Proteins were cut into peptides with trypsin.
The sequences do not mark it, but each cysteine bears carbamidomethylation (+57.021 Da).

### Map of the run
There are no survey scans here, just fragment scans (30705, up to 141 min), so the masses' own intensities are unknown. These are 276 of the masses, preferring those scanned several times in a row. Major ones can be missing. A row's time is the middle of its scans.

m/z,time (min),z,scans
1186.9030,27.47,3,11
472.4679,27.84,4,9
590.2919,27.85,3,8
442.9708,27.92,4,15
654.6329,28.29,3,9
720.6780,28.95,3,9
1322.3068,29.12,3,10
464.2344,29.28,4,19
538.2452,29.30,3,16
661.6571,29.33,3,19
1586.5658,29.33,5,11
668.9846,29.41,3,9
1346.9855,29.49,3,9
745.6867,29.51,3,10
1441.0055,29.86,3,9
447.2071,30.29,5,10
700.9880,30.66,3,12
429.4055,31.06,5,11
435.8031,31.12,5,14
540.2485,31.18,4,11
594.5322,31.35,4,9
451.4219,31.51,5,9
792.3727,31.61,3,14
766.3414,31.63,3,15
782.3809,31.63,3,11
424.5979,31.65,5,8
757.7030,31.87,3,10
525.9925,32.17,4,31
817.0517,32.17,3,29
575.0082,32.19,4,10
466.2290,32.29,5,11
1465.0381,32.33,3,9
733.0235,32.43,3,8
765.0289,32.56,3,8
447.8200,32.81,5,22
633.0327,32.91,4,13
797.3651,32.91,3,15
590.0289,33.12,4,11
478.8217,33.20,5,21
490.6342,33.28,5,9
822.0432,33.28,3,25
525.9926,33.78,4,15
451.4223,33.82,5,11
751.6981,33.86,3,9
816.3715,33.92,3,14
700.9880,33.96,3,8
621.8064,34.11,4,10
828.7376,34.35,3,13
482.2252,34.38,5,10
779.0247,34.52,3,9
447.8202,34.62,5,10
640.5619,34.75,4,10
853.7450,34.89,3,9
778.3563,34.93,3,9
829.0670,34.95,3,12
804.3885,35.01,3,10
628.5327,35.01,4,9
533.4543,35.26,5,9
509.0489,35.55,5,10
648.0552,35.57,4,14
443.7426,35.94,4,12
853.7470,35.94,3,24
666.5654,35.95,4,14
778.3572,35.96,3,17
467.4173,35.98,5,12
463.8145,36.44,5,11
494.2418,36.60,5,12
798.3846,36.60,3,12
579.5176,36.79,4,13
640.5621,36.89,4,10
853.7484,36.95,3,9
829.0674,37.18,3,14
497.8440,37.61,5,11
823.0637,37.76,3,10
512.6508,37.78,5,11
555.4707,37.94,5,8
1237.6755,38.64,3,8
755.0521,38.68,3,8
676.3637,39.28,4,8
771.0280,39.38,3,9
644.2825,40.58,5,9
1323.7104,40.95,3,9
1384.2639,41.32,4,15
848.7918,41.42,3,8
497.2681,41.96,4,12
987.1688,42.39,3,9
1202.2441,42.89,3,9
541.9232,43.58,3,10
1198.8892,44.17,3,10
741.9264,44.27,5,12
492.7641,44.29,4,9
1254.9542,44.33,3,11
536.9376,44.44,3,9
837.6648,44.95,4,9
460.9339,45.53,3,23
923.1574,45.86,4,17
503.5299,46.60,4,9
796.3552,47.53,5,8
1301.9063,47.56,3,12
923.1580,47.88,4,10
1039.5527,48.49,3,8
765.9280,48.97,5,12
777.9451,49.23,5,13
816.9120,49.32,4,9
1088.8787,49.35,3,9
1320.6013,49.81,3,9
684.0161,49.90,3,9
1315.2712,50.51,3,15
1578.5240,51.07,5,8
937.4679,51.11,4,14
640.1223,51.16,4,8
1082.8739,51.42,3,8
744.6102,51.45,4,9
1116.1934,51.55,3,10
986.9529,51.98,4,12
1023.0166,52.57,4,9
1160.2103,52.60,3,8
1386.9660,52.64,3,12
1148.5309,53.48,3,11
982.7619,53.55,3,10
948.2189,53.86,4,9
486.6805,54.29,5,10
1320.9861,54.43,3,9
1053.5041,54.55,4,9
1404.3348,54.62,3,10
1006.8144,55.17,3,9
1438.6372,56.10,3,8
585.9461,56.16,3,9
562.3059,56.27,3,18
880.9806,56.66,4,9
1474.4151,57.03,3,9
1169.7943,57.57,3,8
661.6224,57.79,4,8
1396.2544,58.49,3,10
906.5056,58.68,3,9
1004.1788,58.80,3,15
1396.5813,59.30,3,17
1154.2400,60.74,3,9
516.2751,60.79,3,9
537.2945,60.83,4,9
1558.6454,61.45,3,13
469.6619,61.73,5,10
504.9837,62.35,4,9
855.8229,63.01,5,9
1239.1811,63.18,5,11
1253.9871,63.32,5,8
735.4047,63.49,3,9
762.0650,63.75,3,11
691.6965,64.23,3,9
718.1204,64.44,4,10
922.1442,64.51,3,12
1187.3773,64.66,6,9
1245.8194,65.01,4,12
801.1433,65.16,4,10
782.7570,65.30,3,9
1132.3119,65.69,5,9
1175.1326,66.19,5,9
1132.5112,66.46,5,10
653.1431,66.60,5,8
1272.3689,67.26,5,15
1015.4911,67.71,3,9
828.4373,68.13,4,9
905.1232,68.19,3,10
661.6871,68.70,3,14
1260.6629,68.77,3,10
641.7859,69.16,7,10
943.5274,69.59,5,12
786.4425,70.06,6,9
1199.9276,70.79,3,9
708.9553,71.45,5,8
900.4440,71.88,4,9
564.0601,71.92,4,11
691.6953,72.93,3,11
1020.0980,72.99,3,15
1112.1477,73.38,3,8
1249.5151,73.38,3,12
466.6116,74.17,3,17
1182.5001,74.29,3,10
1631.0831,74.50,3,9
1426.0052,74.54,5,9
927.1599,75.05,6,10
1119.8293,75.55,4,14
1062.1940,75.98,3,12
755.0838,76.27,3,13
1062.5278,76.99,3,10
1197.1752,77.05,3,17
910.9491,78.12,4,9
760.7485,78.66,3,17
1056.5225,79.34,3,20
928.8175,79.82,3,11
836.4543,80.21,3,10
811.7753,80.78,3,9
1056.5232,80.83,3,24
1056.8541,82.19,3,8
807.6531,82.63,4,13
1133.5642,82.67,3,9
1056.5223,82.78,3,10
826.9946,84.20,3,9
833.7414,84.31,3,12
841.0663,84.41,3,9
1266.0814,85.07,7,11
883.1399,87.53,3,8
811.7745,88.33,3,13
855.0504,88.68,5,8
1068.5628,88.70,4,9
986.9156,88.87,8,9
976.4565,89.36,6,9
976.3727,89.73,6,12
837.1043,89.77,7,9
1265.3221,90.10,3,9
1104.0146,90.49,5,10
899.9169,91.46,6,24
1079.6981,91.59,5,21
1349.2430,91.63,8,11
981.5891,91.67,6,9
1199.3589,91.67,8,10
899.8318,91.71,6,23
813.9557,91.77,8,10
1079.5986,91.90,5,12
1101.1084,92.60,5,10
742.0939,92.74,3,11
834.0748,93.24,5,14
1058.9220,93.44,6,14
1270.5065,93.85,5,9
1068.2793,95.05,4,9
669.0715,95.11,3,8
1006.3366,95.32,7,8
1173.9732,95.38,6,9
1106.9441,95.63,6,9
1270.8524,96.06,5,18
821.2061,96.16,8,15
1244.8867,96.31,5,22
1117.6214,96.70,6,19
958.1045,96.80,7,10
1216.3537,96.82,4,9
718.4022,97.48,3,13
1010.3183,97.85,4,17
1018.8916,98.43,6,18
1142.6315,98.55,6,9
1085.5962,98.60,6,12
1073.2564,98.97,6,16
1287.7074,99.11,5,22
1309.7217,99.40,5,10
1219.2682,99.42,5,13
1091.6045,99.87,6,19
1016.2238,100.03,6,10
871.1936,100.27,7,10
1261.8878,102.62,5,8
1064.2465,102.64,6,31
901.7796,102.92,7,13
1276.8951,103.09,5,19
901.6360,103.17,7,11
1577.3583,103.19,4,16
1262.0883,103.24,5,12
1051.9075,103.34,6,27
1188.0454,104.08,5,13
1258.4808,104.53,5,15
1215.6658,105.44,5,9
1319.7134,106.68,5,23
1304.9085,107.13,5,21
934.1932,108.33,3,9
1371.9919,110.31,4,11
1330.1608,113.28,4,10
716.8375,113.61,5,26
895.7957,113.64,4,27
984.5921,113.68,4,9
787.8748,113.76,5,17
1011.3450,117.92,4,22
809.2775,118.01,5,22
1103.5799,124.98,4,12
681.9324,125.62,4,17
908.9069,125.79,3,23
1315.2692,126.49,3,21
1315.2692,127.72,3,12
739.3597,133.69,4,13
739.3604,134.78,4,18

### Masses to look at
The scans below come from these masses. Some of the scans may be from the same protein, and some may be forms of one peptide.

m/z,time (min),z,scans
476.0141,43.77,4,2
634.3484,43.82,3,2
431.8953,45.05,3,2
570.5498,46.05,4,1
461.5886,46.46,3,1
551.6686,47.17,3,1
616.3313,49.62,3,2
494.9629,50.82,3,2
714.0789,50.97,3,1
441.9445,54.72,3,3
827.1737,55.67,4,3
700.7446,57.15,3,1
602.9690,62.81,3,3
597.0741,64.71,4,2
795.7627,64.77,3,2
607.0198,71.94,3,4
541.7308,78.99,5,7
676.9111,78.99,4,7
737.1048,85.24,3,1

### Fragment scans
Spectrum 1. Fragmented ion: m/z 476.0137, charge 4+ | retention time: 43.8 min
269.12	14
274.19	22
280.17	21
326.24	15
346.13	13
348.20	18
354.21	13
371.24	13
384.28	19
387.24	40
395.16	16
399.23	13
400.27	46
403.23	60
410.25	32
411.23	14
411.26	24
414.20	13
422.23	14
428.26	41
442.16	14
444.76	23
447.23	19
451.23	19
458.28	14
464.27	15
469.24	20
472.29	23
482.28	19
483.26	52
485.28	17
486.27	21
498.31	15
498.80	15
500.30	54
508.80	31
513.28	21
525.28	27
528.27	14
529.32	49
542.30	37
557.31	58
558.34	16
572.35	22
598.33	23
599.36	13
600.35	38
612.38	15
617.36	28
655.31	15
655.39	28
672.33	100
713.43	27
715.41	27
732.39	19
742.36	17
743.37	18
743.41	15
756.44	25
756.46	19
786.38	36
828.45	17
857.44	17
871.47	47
Ion assignments: 274.19: y2 +VR, 403.23: y3 +E, 280.17: y4++ +R, 387.24: y6++ +TL, 444.76: y7++ +D, 508.80: y8++ +K, 558.34: y9++ +V, 428.26: b4, 557.31: b5 +E, 672.33: b6 +D, 786.38: b7 +N, 542.30: y4-NH3, 655.39: y5-NH3, 756.44: y6-NH3, 871.47: y7-NH3, 410.25: b4-H2O, 411.23: b4-NH3, 655.31: b6-NH3, 400.27: a4, 529.32: a5, 346.13: int. TED, 371.24: int. RLT, 498.31: int. LREV
Best candidate: GRLTEDNVKDTLREVR 99%

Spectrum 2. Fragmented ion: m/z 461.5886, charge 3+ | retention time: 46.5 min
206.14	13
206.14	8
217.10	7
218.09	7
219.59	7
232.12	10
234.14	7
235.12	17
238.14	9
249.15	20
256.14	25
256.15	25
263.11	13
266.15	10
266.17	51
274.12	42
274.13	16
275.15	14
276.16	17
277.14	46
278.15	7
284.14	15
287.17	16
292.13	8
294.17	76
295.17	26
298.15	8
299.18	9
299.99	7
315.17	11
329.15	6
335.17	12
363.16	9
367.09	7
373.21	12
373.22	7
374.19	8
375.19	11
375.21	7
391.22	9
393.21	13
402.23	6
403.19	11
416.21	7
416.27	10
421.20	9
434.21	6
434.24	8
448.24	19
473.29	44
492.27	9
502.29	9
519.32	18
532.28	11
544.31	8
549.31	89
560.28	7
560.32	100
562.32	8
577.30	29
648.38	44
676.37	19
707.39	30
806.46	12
Ion assignments: 416.27: y4, 473.29: y5 +G, 560.32: y6 +S, 707.39: y7 +F, 806.46: y8 +V, 294.17: b2 +RH, 391.22: b3 +P, 577.30: b4 +W, 676.37: b5 +V, 276.16: b2-H2O, 277.14: b2-NH3, 373.21: b3-H2O, 374.19: b3-NH3, 560.28: b4-NH3, 266.17: a2, 549.31: a4, 648.38: a5, 235.12: int. HP, 256.14: int. PW-CO, 284.14: int. PW, 299.18: int. GAVA, 315.17: int. SGAV
Best candidate: RHPWVFSGAVAR 99%

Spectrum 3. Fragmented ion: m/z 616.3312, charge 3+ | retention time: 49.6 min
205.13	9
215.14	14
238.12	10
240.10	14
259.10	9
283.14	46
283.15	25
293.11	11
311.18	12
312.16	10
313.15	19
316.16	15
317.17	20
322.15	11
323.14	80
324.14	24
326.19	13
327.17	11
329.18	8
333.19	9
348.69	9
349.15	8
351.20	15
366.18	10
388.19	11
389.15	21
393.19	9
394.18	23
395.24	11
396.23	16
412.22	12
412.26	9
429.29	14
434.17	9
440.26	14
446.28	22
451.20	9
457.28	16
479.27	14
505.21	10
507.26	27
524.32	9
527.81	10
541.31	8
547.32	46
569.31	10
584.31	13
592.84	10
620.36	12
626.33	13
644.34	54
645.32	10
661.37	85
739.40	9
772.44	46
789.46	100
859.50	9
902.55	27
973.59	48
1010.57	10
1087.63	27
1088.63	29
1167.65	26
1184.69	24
Ion assignments: 333.19: y3 +TGR, 446.28: y4 +L, 547.32: y5 +T, 661.37: y6 +N, 789.46: y7 +K, 395.24: y7++, 902.55: y8 +I, 973.59: y9 +A, 1087.63: y10 +N, 1184.69: y11 +P, 592.84: y11++, 316.16: y3-NH3, 644.34: y6-NH3, 772.44: y7-NH3, 1167.65: y11-NH3, 388.19: b3-H2O, 215.14: a2, 283.14: int. PNA, 293.11: int. YE, 311.18: int. NTL-H2O, 329.18: int. NTL, 396.23: int. PNAI, 457.28: int. IKNT, 524.32: int. PNAIK, 1088.63: y10 isotope
Best candidate: EIYEQPNAIKNTLTGR 99%

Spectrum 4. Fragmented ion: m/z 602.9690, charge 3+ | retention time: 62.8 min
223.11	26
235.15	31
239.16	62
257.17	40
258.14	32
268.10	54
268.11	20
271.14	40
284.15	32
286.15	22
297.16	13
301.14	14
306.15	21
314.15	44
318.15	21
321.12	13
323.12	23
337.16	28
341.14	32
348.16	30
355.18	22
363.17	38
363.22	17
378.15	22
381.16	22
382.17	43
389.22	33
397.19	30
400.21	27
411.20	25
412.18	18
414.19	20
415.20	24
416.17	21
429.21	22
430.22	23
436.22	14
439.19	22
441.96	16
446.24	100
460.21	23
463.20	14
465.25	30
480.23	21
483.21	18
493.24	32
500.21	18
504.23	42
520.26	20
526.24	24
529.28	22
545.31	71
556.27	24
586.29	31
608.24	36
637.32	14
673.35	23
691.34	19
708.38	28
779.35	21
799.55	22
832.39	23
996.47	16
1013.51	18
Ion assignments: 389.22: y3 +NQK, 446.24: y4 +G, 545.31: y5 +V, 708.38: y6 +Y, 1013.51: y9 +AFS, 258.14: y2-NH3, 429.21: y4-NH3, 691.34: y6-NH3, 996.47: y9-NH3, 436.22: b5-H2O
Best candidate: AVADPWPGAFSYVGNQK 90%

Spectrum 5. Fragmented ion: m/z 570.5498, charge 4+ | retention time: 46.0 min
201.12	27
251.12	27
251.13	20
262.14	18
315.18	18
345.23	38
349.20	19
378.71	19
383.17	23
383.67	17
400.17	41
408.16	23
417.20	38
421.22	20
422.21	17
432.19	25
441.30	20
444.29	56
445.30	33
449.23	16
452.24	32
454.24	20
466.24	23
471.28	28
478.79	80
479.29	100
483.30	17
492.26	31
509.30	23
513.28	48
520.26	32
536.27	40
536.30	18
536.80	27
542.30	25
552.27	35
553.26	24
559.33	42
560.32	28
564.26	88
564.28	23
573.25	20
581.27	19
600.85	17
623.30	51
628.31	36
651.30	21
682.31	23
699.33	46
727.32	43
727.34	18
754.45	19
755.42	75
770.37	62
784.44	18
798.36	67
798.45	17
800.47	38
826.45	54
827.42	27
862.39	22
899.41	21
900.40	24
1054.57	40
Ion assignments: 345.23: y3 +VAR, 444.29: y4 +V, 559.33: y5 +D, 478.79: y9++, 536.30: y10++ +D, 408.16: b3 +FME, 564.26: b4 +R, 727.32: b5 +Y, 798.36: b6 +A, 542.30: y5-NH3, 755.42: y7-NH3, 826.45: y8-NH3, 1054.57: y10-NH3, 251.12: a2, 536.27: a4, 699.33: a5, 770.37: a6
Best candidate: FMERYAPNAKDLAGRDVVAR 90%

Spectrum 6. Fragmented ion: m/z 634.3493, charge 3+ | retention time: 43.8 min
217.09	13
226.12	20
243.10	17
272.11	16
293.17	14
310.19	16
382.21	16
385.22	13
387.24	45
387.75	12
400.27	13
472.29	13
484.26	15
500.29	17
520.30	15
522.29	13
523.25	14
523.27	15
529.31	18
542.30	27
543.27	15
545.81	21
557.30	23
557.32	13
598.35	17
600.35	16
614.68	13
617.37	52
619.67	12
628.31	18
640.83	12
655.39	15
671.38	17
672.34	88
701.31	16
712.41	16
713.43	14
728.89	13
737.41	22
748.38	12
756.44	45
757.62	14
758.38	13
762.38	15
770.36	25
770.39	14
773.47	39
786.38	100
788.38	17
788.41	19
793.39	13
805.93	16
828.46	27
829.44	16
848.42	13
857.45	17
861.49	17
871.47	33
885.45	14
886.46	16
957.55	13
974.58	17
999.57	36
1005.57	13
Same neutral mass as scan 1, at another charge and at about the same time. Shared peaks include scan 1's b5, b6, b7 and y6++.
Ion assignments: 773.47: y6, 387.24: y6++, 557.30: b5, 672.34: b6 +D, 786.38: b7 +N, 885.45: b8 +V, 385.22: y3-H2O, 542.30: y4-NH3, 655.39: y5-NH3, 756.44: y6-NH3, 871.47: y7-NH3, 999.57: y8-NH3, 500.29: y8-NH3++, 728.89: y12-NH3++, 310.19: b3-NH3, 529.31: a5, 758.38: a7, 886.46: b8 isotope
Best candidate: GRLTEDNVKDTLREVR 90%

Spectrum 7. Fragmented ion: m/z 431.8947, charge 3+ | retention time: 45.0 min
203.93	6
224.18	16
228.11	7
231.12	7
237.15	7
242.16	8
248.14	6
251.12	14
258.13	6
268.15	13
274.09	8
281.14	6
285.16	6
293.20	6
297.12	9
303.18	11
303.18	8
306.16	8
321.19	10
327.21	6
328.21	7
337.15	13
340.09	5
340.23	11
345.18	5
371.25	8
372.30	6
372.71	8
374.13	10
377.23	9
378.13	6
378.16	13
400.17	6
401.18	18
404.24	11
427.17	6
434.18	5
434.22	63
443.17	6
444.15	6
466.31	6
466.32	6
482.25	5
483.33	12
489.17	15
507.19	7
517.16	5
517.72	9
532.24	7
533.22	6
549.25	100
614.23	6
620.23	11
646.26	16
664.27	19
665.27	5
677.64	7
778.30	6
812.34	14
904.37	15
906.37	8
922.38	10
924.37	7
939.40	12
Ion assignments: 303.18: y2 +QR, 434.22: y3 +M, 549.25: y4 +D, 664.27: y5 +D, 939.40: y7 +QF, 483.33: b4, 646.26: y5-H2O, 922.38: y7-NH3, 466.31: b4-NH3, 378.13: int. FDD
Best candidate: LLKQFDDMQR 99%

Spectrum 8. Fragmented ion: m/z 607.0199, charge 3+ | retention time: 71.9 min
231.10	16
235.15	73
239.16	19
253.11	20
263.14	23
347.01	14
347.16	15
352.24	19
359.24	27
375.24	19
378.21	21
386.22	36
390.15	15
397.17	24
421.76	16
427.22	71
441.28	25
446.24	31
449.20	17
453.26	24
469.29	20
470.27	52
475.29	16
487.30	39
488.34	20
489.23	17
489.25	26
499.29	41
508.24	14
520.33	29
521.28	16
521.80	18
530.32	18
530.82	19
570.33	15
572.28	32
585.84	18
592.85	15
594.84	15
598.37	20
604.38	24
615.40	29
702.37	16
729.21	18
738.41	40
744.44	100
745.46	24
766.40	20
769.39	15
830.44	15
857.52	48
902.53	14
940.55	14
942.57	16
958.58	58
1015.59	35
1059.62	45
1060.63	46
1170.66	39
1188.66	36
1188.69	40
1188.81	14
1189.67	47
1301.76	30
Ion assignments: 359.24: y3 +LAR, 487.30: y4 +Q, 615.40: y5 +K, 744.44: y6 +E, 857.52: y7 +I, 958.58: y8 +T, 1059.62: y9 +T, 530.32: y9++, 1188.66: y10 +E, 594.84: y10++, 1301.76: y11 +L, 469.29: y4-H2O, 470.27: y4-NH3, 598.37: y5-NH3, 940.55: y8-H2O, 521.80: y9-NH3++, 1170.66: y10-H2O, 585.84: y10-H2O++, 475.29: int. VVYL, 499.29: int. IEKQ, 530.82: y9++ isotope, 1060.63: y9 isotope, 1189.67: y10 isotope
Best candidate: GVVVYLETTIEKQLAR 99%

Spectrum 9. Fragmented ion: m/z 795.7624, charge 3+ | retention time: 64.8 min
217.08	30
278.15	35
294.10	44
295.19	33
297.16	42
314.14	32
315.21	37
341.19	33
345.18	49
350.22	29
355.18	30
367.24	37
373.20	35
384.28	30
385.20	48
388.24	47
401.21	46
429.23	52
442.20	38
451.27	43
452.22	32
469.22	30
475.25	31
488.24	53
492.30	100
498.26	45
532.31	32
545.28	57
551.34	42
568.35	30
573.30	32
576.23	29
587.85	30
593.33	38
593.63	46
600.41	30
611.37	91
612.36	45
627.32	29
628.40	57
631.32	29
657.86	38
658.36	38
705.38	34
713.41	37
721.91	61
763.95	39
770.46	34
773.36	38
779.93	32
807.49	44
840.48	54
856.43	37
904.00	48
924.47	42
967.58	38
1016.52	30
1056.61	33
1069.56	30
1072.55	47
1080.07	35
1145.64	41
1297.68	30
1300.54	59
Ion assignments: 628.40: y5, 492.30: y8++ +LLE, 593.33: y10++ +SD, 657.86: y11++ +E, 721.91: y12++ +K, 611.37: y5-NH3, 1297.68: y11-NH3, 297.16: b3-H2O, 658.36: y11++ isotope
Best candidate: NLSLESAIDKESDLLEPLRSR 90%

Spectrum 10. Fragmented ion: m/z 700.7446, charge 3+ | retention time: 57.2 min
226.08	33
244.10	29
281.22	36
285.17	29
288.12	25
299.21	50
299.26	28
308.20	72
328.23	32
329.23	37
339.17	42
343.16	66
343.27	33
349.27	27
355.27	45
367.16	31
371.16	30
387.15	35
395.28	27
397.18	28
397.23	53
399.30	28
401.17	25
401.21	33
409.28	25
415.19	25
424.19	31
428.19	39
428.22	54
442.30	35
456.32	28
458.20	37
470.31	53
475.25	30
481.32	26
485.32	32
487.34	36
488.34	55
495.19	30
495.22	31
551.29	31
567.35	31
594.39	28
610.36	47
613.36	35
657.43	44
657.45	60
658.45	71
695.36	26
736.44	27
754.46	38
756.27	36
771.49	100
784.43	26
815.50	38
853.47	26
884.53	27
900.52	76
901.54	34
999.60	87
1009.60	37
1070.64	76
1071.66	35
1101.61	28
Ion assignments: 487.34: y4, 657.43: y6 +AV, 771.49: y7 +N, 900.52: y8 +E, 999.60: y9 +V, 1070.64: y10 +A, 456.32: b4, 901.54: b9, 1101.61: b11 +EA, 470.31: y4-NH3, 754.46: y7-NH3, 288.12: int. SEA, 299.21: int. AVK, 343.16: int. VEN
Best candidate: KTLLVTTGSEAVENAVKIAR 90%

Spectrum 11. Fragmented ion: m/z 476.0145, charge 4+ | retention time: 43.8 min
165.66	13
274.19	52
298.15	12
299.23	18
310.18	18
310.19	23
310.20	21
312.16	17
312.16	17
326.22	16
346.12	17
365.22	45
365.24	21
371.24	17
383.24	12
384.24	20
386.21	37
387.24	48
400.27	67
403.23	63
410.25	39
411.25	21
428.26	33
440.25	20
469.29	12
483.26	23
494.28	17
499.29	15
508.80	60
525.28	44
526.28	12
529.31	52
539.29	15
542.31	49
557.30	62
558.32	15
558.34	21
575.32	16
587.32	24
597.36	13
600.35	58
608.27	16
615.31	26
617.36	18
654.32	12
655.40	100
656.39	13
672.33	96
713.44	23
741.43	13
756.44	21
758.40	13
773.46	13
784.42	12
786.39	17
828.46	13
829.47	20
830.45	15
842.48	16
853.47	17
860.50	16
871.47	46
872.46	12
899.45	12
Same neutral mass as scan 6, in a different charge state and at about the same time. The peaks in common include scan 6's b5, b6, b7, y6 and y6++.
Ion assignments: 274.19: y2 +VR, 403.23: y3 +E, 773.46: y6 +TLR, 387.24: y6++, 508.80: y8++ +KD, 558.34: y9++ +V, 428.26: b4, 557.30: b5 +E, 672.33: b6 +D, 786.39: b7 +N, 615.31: b11++, 386.21: y3-NH3, 542.31: y4-NH3, 655.40: y5-NH3, 756.44: y6-NH3, 871.47: y7-NH3, 310.19: b3-NH3, 410.25: b4-H2O, 539.29: b5-H2O, 654.32: b6-H2O, 400.27: a4, 529.31: a5, 346.12: int. TED, 371.24: int. RLT
Best candidate: GRLTEDNVKDTLREVR 99%

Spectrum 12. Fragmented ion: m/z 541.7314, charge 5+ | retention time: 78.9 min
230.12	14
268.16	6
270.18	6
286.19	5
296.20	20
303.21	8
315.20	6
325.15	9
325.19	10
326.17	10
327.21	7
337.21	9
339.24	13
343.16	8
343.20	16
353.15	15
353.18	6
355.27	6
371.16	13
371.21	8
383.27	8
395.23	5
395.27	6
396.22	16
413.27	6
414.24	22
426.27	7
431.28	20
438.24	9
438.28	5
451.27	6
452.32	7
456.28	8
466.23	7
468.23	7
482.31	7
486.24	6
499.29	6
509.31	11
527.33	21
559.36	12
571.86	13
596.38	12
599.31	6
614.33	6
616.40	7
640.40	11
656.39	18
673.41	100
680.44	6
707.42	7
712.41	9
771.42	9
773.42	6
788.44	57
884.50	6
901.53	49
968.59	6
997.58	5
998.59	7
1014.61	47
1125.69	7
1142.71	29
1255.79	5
Ion assignments: 303.21: y2 +KR, 431.28: y3 +Q, 559.36: y4 +K, 616.40: y5 +G, 673.41: y6 +G, 337.21: y6++, 788.44: y7 +D, 901.53: y8 +I, 451.27: y8++, 1014.61: y9 +L, 1142.71: y10 +K, 571.86: y10++, 1255.79: y11 +I, 414.24: b4, 527.33: b5 +L, 640.40: b6 +I, 286.19: y2-NH3, 656.39: y6-NH3, 771.42: y7-NH3, 884.50: y8-NH3, 997.58: y9-NH3, 499.29: y9-NH3++, 1125.69: y10-NH3, 268.16: b3-H2O, 396.22: b4-H2O, 509.31: b5-H2O, 230.12: int. TQ, 325.19: int. ITQ-H2O, 339.24: int. PIK, 343.16: int. IDGG, 343.20: int. ITQ, 426.27: int. SPIK, 456.28: int. ITQL, 680.44: int. PIKLID, 998.59: y9-NH3 isotope
Best candidate: AITQLILNLVEGSPIKLIDGGKQKR 99%

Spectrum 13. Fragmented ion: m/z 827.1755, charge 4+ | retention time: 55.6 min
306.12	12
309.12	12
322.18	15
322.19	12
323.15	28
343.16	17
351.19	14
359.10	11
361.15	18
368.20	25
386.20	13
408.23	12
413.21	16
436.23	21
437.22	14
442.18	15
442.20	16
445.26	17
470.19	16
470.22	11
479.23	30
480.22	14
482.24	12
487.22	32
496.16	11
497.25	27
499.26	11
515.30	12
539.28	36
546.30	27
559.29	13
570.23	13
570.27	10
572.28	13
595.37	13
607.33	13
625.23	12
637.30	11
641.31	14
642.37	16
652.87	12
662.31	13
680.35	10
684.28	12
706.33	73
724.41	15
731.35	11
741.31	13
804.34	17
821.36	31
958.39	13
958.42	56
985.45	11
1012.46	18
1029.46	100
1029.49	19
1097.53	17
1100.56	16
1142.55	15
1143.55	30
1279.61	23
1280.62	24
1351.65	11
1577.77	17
Ion assignments: 445.26: y4, 546.30: y5 +T, 706.33: y6 +C, 821.36: y7 +D, 958.42: y8 +H, 1029.46: y9 +A, 1142.55: y10 +I, 1279.61: y11 +H, 1577.77: y14 +INA, 570.27: y15+++ +M, 386.20: b4, 804.34: y7-NH3, 368.20: b4-H2O, 482.24: b6-H2O, 322.19: int. AHI, 323.15: int. NAH, 436.23: int. INAH, 1280.62: y11 isotope
Best candidate: GTVQGGGLTKVGSDNLLMINAHIAHDCTVGNR 90%

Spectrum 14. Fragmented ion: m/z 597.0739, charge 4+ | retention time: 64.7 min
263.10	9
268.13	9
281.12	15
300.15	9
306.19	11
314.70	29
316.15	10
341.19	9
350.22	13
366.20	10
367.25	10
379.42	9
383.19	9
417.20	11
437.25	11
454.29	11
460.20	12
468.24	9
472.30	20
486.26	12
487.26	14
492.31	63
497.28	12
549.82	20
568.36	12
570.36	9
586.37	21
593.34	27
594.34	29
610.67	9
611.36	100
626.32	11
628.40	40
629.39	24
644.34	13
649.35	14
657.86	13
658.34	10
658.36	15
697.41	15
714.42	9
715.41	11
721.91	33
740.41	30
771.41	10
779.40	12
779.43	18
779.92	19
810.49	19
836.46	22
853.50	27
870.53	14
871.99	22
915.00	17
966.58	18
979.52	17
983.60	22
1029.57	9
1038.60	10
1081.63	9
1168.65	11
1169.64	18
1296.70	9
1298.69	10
The same neutral mass as scan 9, in a different charge state and at about the same time. Recurring here: scan 9's y5, y8++, y10++, y11++ and y12++.
Ion assignments: 628.40: y5, 314.70: y5++, 870.53: y7 +LE, 983.60: y8 +L, 492.31: y8++, 549.82: y9++ +D, 593.34: y10++ +S, 657.86: y11++ +E, 721.91: y12++ +K, 779.43: y13++ +D, 915.00: y16++ +SAI, 979.52: y17++ +E, 644.34: b6, 611.36: y5-NH3, 306.19: y5-NH3++, 740.41: y6-NH3, 853.50: y7-NH3, 966.58: y8-NH3, 1081.63: y9-NH3, 1168.65: y10-NH3, 1296.70: y11-H2O, 649.35: y11-NH3++, 626.32: b6-H2O, 316.15: int. SDL, 367.25: int. PLR, 417.20: int. SLES, 486.26: int. IDKE, 658.36: y11++ isotope
Best candidate: NLSLESAIDKESDLLEPLRSR 99%

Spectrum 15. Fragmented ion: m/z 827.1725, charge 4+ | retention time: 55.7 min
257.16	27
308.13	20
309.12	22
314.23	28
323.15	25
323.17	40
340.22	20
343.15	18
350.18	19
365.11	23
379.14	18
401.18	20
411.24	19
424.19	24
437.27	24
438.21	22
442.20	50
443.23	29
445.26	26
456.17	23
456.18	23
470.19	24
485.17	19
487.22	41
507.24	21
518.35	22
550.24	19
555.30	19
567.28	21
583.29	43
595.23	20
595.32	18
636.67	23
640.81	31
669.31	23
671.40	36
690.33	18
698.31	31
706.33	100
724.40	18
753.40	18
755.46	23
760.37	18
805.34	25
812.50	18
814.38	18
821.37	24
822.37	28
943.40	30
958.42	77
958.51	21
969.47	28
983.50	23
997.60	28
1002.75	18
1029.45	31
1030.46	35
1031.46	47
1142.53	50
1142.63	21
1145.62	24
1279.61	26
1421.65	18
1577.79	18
Same precursor as scan 13 and at about the same time. The peaks in common include scan 13's y4, y6, y7, y8, y9, y10, y11 and y14.
Ion assignments: 445.26: y4, 706.33: y6 +CT, 821.37: y7 +D, 958.42: y8 +H, 1029.45: y9 +A, 1142.53: y10 +I, 1279.61: y11 +H, 1577.79: y14 +INA, 443.23: b5, 1142.63: b13, 753.40: b9-H2O, 323.15: int. NAH, 1030.46: y9 isotope
Best candidate: GTVQGGGLTKVGSDNLLMINAHIAHDCTVGNR 90%

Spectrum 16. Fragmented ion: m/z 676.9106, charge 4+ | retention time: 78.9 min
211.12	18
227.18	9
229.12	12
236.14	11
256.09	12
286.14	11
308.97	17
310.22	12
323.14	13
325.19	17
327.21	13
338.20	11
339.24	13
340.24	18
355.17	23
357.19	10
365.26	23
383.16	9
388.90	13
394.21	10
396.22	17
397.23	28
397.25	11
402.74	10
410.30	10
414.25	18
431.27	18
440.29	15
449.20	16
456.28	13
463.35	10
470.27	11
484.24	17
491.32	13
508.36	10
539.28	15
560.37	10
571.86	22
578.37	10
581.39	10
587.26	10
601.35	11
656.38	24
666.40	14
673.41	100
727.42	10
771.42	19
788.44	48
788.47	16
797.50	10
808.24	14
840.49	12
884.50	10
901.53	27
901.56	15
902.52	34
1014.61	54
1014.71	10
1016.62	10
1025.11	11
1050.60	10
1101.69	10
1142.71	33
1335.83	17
The same neutral mass as scan 12, at another charge and at about the same time. The peaks in common include that scan's y3, y6, y7, y8, y9, y10 and y10++.
Ion assignments: 431.27: y3 +QKR, 673.41: y6 +GGK, 788.44: y7 +D, 901.53: y8 +I, 1014.61: y9 +L, 1142.71: y10 +K, 571.86: y10++, 1016.62: b19++, 414.25: y3-NH3, 656.38: y6-NH3, 771.42: y7-NH3, 884.50: y8-NH3, 1335.83: y12-NH3, 396.22: b4-H2O, 286.14: int. VEG, 327.21: int. NLV, 339.24: int. PIK, 440.29: int. LNLV, 456.28: int. ITQL
Best candidate: AITQLILNLVEGSPIKLIDGGKQKR 90%

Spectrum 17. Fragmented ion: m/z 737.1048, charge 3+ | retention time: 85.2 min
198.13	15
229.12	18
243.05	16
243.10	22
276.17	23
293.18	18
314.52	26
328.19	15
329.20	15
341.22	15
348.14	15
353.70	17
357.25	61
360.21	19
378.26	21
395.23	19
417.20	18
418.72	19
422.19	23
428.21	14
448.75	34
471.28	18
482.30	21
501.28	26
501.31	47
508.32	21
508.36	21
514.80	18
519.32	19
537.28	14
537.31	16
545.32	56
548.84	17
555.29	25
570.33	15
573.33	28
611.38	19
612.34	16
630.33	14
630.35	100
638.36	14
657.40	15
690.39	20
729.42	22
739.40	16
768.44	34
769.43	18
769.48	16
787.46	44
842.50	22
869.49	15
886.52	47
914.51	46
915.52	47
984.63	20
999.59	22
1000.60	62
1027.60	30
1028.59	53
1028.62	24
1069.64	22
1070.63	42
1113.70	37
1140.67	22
Ion assignments: 357.25: y3 +PIK, 501.31: y5 +GS, 630.35: y6 +E, 729.42: y7 +V, 842.50: y8 +L, 1069.64: y10 +LN, 501.28: b5, 914.51: b9, 1027.60: b10 +L, 1140.67: b11 +I, 612.34: y6-H2O, 555.29: b6-NH3, 768.44: b8-H2O, 769.43: b8-NH3, 448.75: b9-H2O++, 886.52: a9, 999.59: a10, 341.22: int. ILN
Best candidate: IGSSRAITQLILNLVEGSPIK 90%

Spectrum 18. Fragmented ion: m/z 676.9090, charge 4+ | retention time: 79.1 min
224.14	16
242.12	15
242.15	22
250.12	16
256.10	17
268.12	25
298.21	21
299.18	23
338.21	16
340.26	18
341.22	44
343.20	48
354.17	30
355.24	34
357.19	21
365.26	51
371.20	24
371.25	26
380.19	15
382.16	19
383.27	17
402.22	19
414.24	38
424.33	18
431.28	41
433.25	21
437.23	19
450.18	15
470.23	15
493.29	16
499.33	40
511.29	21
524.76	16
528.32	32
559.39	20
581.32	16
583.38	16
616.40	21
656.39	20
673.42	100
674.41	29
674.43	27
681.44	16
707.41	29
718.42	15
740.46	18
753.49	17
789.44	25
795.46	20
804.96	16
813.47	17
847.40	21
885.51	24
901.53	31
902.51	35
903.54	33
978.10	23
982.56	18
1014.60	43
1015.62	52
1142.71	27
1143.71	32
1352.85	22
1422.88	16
The same precursor as scan 16 and at about the same time. Recurring here: that scan's y3, y6, y8, y9 and y10.
Ion assignments: 431.28: y3 +QKR, 616.40: y5 +GK, 673.42: y6 +G, 901.53: y8 +ID, 1014.60: y9 +L, 1142.71: y10 +K, 1352.85: y12 +PI, 813.47: y15++ +EGS, 414.24: b4, 753.49: b7 +LIL, 656.39: y6-NH3, 1422.88: y13-NH3, 740.46: y14-NH3++, 804.96: y15-NH3++, 242.12: int. GSP, 340.26: int. LIL, 341.22: int. ILN, 343.20: int. ITQ, 355.24: int. QLI, 1143.71: y10 isotope
Best candidate: AITQLILNLVEGSPIKLIDGGKQKR 90%

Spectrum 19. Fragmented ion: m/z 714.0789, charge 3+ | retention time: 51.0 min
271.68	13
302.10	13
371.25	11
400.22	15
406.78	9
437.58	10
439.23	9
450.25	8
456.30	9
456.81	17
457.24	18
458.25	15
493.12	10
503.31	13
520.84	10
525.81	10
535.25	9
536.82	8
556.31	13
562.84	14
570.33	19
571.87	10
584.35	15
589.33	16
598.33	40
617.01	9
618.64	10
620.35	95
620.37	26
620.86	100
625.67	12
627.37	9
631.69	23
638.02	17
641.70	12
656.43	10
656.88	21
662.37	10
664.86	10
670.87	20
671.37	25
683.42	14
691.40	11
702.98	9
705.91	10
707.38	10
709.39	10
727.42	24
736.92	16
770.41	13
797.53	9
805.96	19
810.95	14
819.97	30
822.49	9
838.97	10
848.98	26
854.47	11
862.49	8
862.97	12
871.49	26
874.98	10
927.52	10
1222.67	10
Ion assignments: 570.33: b5, 683.42: b6 +I, 620.35: b11++, 670.87: b12++ +T, 727.42: b13++ +L, 862.97: b16++ +PSS, 822.49: b7-NH3, 525.81: b9-NH3++, 1222.67: b11-NH3, 662.37: b12-NH3++, 810.95: b15-NH3++, 854.47: b16-NH3++, 302.10: int. EGD, 400.22: int. PSSK, 556.31: int. PSSKGV, 620.86: b11++ isotope, 671.37: b12++ isotope
Best candidate: TLRQAIRVEGDTLPSSKGVL 90%

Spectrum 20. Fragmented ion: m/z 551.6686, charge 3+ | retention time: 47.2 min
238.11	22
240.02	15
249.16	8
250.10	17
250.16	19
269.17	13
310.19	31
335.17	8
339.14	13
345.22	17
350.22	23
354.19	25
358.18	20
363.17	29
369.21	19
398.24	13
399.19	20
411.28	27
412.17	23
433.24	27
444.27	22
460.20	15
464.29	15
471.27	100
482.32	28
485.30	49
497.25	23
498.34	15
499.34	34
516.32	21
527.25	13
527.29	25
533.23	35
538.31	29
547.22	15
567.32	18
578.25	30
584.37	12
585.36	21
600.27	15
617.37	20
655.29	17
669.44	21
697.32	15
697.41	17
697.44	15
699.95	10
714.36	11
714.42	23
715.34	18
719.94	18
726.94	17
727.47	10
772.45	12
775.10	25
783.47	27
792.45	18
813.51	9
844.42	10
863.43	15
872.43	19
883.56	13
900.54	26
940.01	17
Ion assignments: 498.34: y4, 726.94: y13++, 783.47: y14++ +L, 471.27: b4, 697.44: b6 +II, 485.30: b9++ +GKS, 567.32: b5-NH3, 669.44: a6
Best candidate: SLNRIIGKSGEPLIR 90%

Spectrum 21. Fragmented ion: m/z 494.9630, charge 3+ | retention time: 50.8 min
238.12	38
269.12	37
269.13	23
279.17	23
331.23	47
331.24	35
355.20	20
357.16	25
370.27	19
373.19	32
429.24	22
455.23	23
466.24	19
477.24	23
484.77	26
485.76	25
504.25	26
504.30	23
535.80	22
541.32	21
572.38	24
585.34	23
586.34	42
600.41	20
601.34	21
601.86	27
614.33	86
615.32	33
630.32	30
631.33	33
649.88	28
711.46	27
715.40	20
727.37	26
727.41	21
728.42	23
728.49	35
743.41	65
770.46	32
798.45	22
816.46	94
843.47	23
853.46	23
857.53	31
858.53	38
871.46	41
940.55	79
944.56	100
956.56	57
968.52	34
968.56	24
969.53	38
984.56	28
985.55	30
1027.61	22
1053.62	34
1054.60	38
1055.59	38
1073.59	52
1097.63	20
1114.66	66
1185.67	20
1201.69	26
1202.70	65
Ion assignments: 331.24: y3 +LAK, 572.38: y5 +IQ, 728.49: y6 +R, 857.53: y7 +E, 944.56: y8 +S, 1114.66: y10 +AV, 1201.69: y11 +S, 601.34: y11++, 649.88: y12++ +P, 711.46: y6-NH3, 1097.63: y10-NH3
Best candidate: ALPSAVSERIQLAK 99%

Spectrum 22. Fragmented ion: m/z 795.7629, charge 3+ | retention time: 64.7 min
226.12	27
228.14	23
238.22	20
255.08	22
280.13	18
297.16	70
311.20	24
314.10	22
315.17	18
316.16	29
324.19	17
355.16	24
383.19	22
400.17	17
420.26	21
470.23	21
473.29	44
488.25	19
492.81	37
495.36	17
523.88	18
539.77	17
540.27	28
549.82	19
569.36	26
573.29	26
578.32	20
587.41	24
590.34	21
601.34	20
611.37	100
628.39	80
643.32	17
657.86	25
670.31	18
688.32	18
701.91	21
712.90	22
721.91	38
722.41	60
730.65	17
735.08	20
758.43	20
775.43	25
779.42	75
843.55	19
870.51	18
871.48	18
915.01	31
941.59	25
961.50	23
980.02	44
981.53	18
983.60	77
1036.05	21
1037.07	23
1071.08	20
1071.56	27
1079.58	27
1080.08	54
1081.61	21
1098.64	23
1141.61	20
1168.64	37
The same neutral mass as scan 14, in a different charge state and at about the same time. The peaks in common include that scan's y5, y7, y8, y9++, y11++, y12++, y13++ and y16++.
Ion assignments: 628.39: y5, 870.51: y7 +LE, 983.60: y8 +L, 1098.64: y9 +D, 549.82: y9++, 657.86: y11++ +ES, 721.91: y12++ +K, 779.42: y13++ +D, 871.48: y15++ +AI, 915.01: y16++ +S, 1036.05: y18++ +LE, 1079.58: y19++ +S, 228.14: b2 +NL, 315.17: b3 +S, 1071.56: b10, 611.37: y5-NH3, 1081.61: y9-NH3, 1168.64: y10-NH3, 712.90: y12-H2O++, 1071.08: y19-NH3++, 297.16: b3-H2O, 540.27: b5-NH3, 722.41: y12++ isotope, 1080.08: y19++ isotope
Best candidate: NLSLESAIDKESDLLEPLRSR 99%

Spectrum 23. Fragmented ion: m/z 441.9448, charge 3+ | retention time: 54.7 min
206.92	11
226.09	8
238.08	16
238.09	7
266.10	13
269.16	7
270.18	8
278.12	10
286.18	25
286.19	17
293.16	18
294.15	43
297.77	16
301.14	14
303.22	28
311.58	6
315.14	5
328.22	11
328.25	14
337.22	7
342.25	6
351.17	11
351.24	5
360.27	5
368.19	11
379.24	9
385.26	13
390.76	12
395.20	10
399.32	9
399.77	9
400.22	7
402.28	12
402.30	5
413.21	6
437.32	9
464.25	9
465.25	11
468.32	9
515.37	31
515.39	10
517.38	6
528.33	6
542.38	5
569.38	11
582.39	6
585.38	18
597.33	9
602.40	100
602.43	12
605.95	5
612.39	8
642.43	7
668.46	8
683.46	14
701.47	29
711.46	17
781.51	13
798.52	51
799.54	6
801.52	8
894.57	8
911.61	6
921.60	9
Ion assignments: 303.22: y2 +KR, 402.28: y3 +V, 515.37: y4 +L, 602.40: y5 +S, 701.47: y6 +V, 351.24: y6++, 798.52: y7 +P, 399.77: y7++, 911.61: y8 +L, 413.21: b4, 286.19: y2-NH3, 385.26: y3-NH3, 585.38: y5-NH3, 683.46: y6-H2O, 390.76: y7-H2O++, 894.57: y8-NH3, 395.20: b4-H2O
Best candidate: GNQLLPVSLVKR 99%

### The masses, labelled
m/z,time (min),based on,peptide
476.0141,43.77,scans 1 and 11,GRLTEDNVKDTLREVR
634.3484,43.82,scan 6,GRLTEDNVKDTLREVR
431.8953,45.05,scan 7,LLKQFDDMQR
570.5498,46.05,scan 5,FMERYAPNAKDLAGRDVVAR
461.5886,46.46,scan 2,RHPWVFSGAVAR
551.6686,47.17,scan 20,SLNRIIGKSGEPLIR
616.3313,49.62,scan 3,EIYEQPNAIKNTLTGR
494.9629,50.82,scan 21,ALPSAVSERIQLAK
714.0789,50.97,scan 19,TLRQAIRVEGDTLPSSKGVL
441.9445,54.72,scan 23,GNQLLPVSLVKR
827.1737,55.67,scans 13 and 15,GTVQGGGLTKVGSDNLLMINAHIAHDCTVGNR
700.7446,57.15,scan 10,KTLLVTTGSEAVENAVKIAR
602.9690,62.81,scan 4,AVADPWPGAFSYVGNQK
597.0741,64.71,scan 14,NLSLESAIDKESDLLEPLRSR
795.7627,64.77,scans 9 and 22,NLSLESAIDKESDLLEPLRSR
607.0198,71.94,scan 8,GVVVYLETTIEKQLAR
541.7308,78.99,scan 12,AITQLILNLVEGSPIKLIDGGKQKR
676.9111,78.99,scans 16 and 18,AITQLILNLVEGSPIKLIDGGKQKR
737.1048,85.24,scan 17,IGSSRAITQLILNLVEGSPIK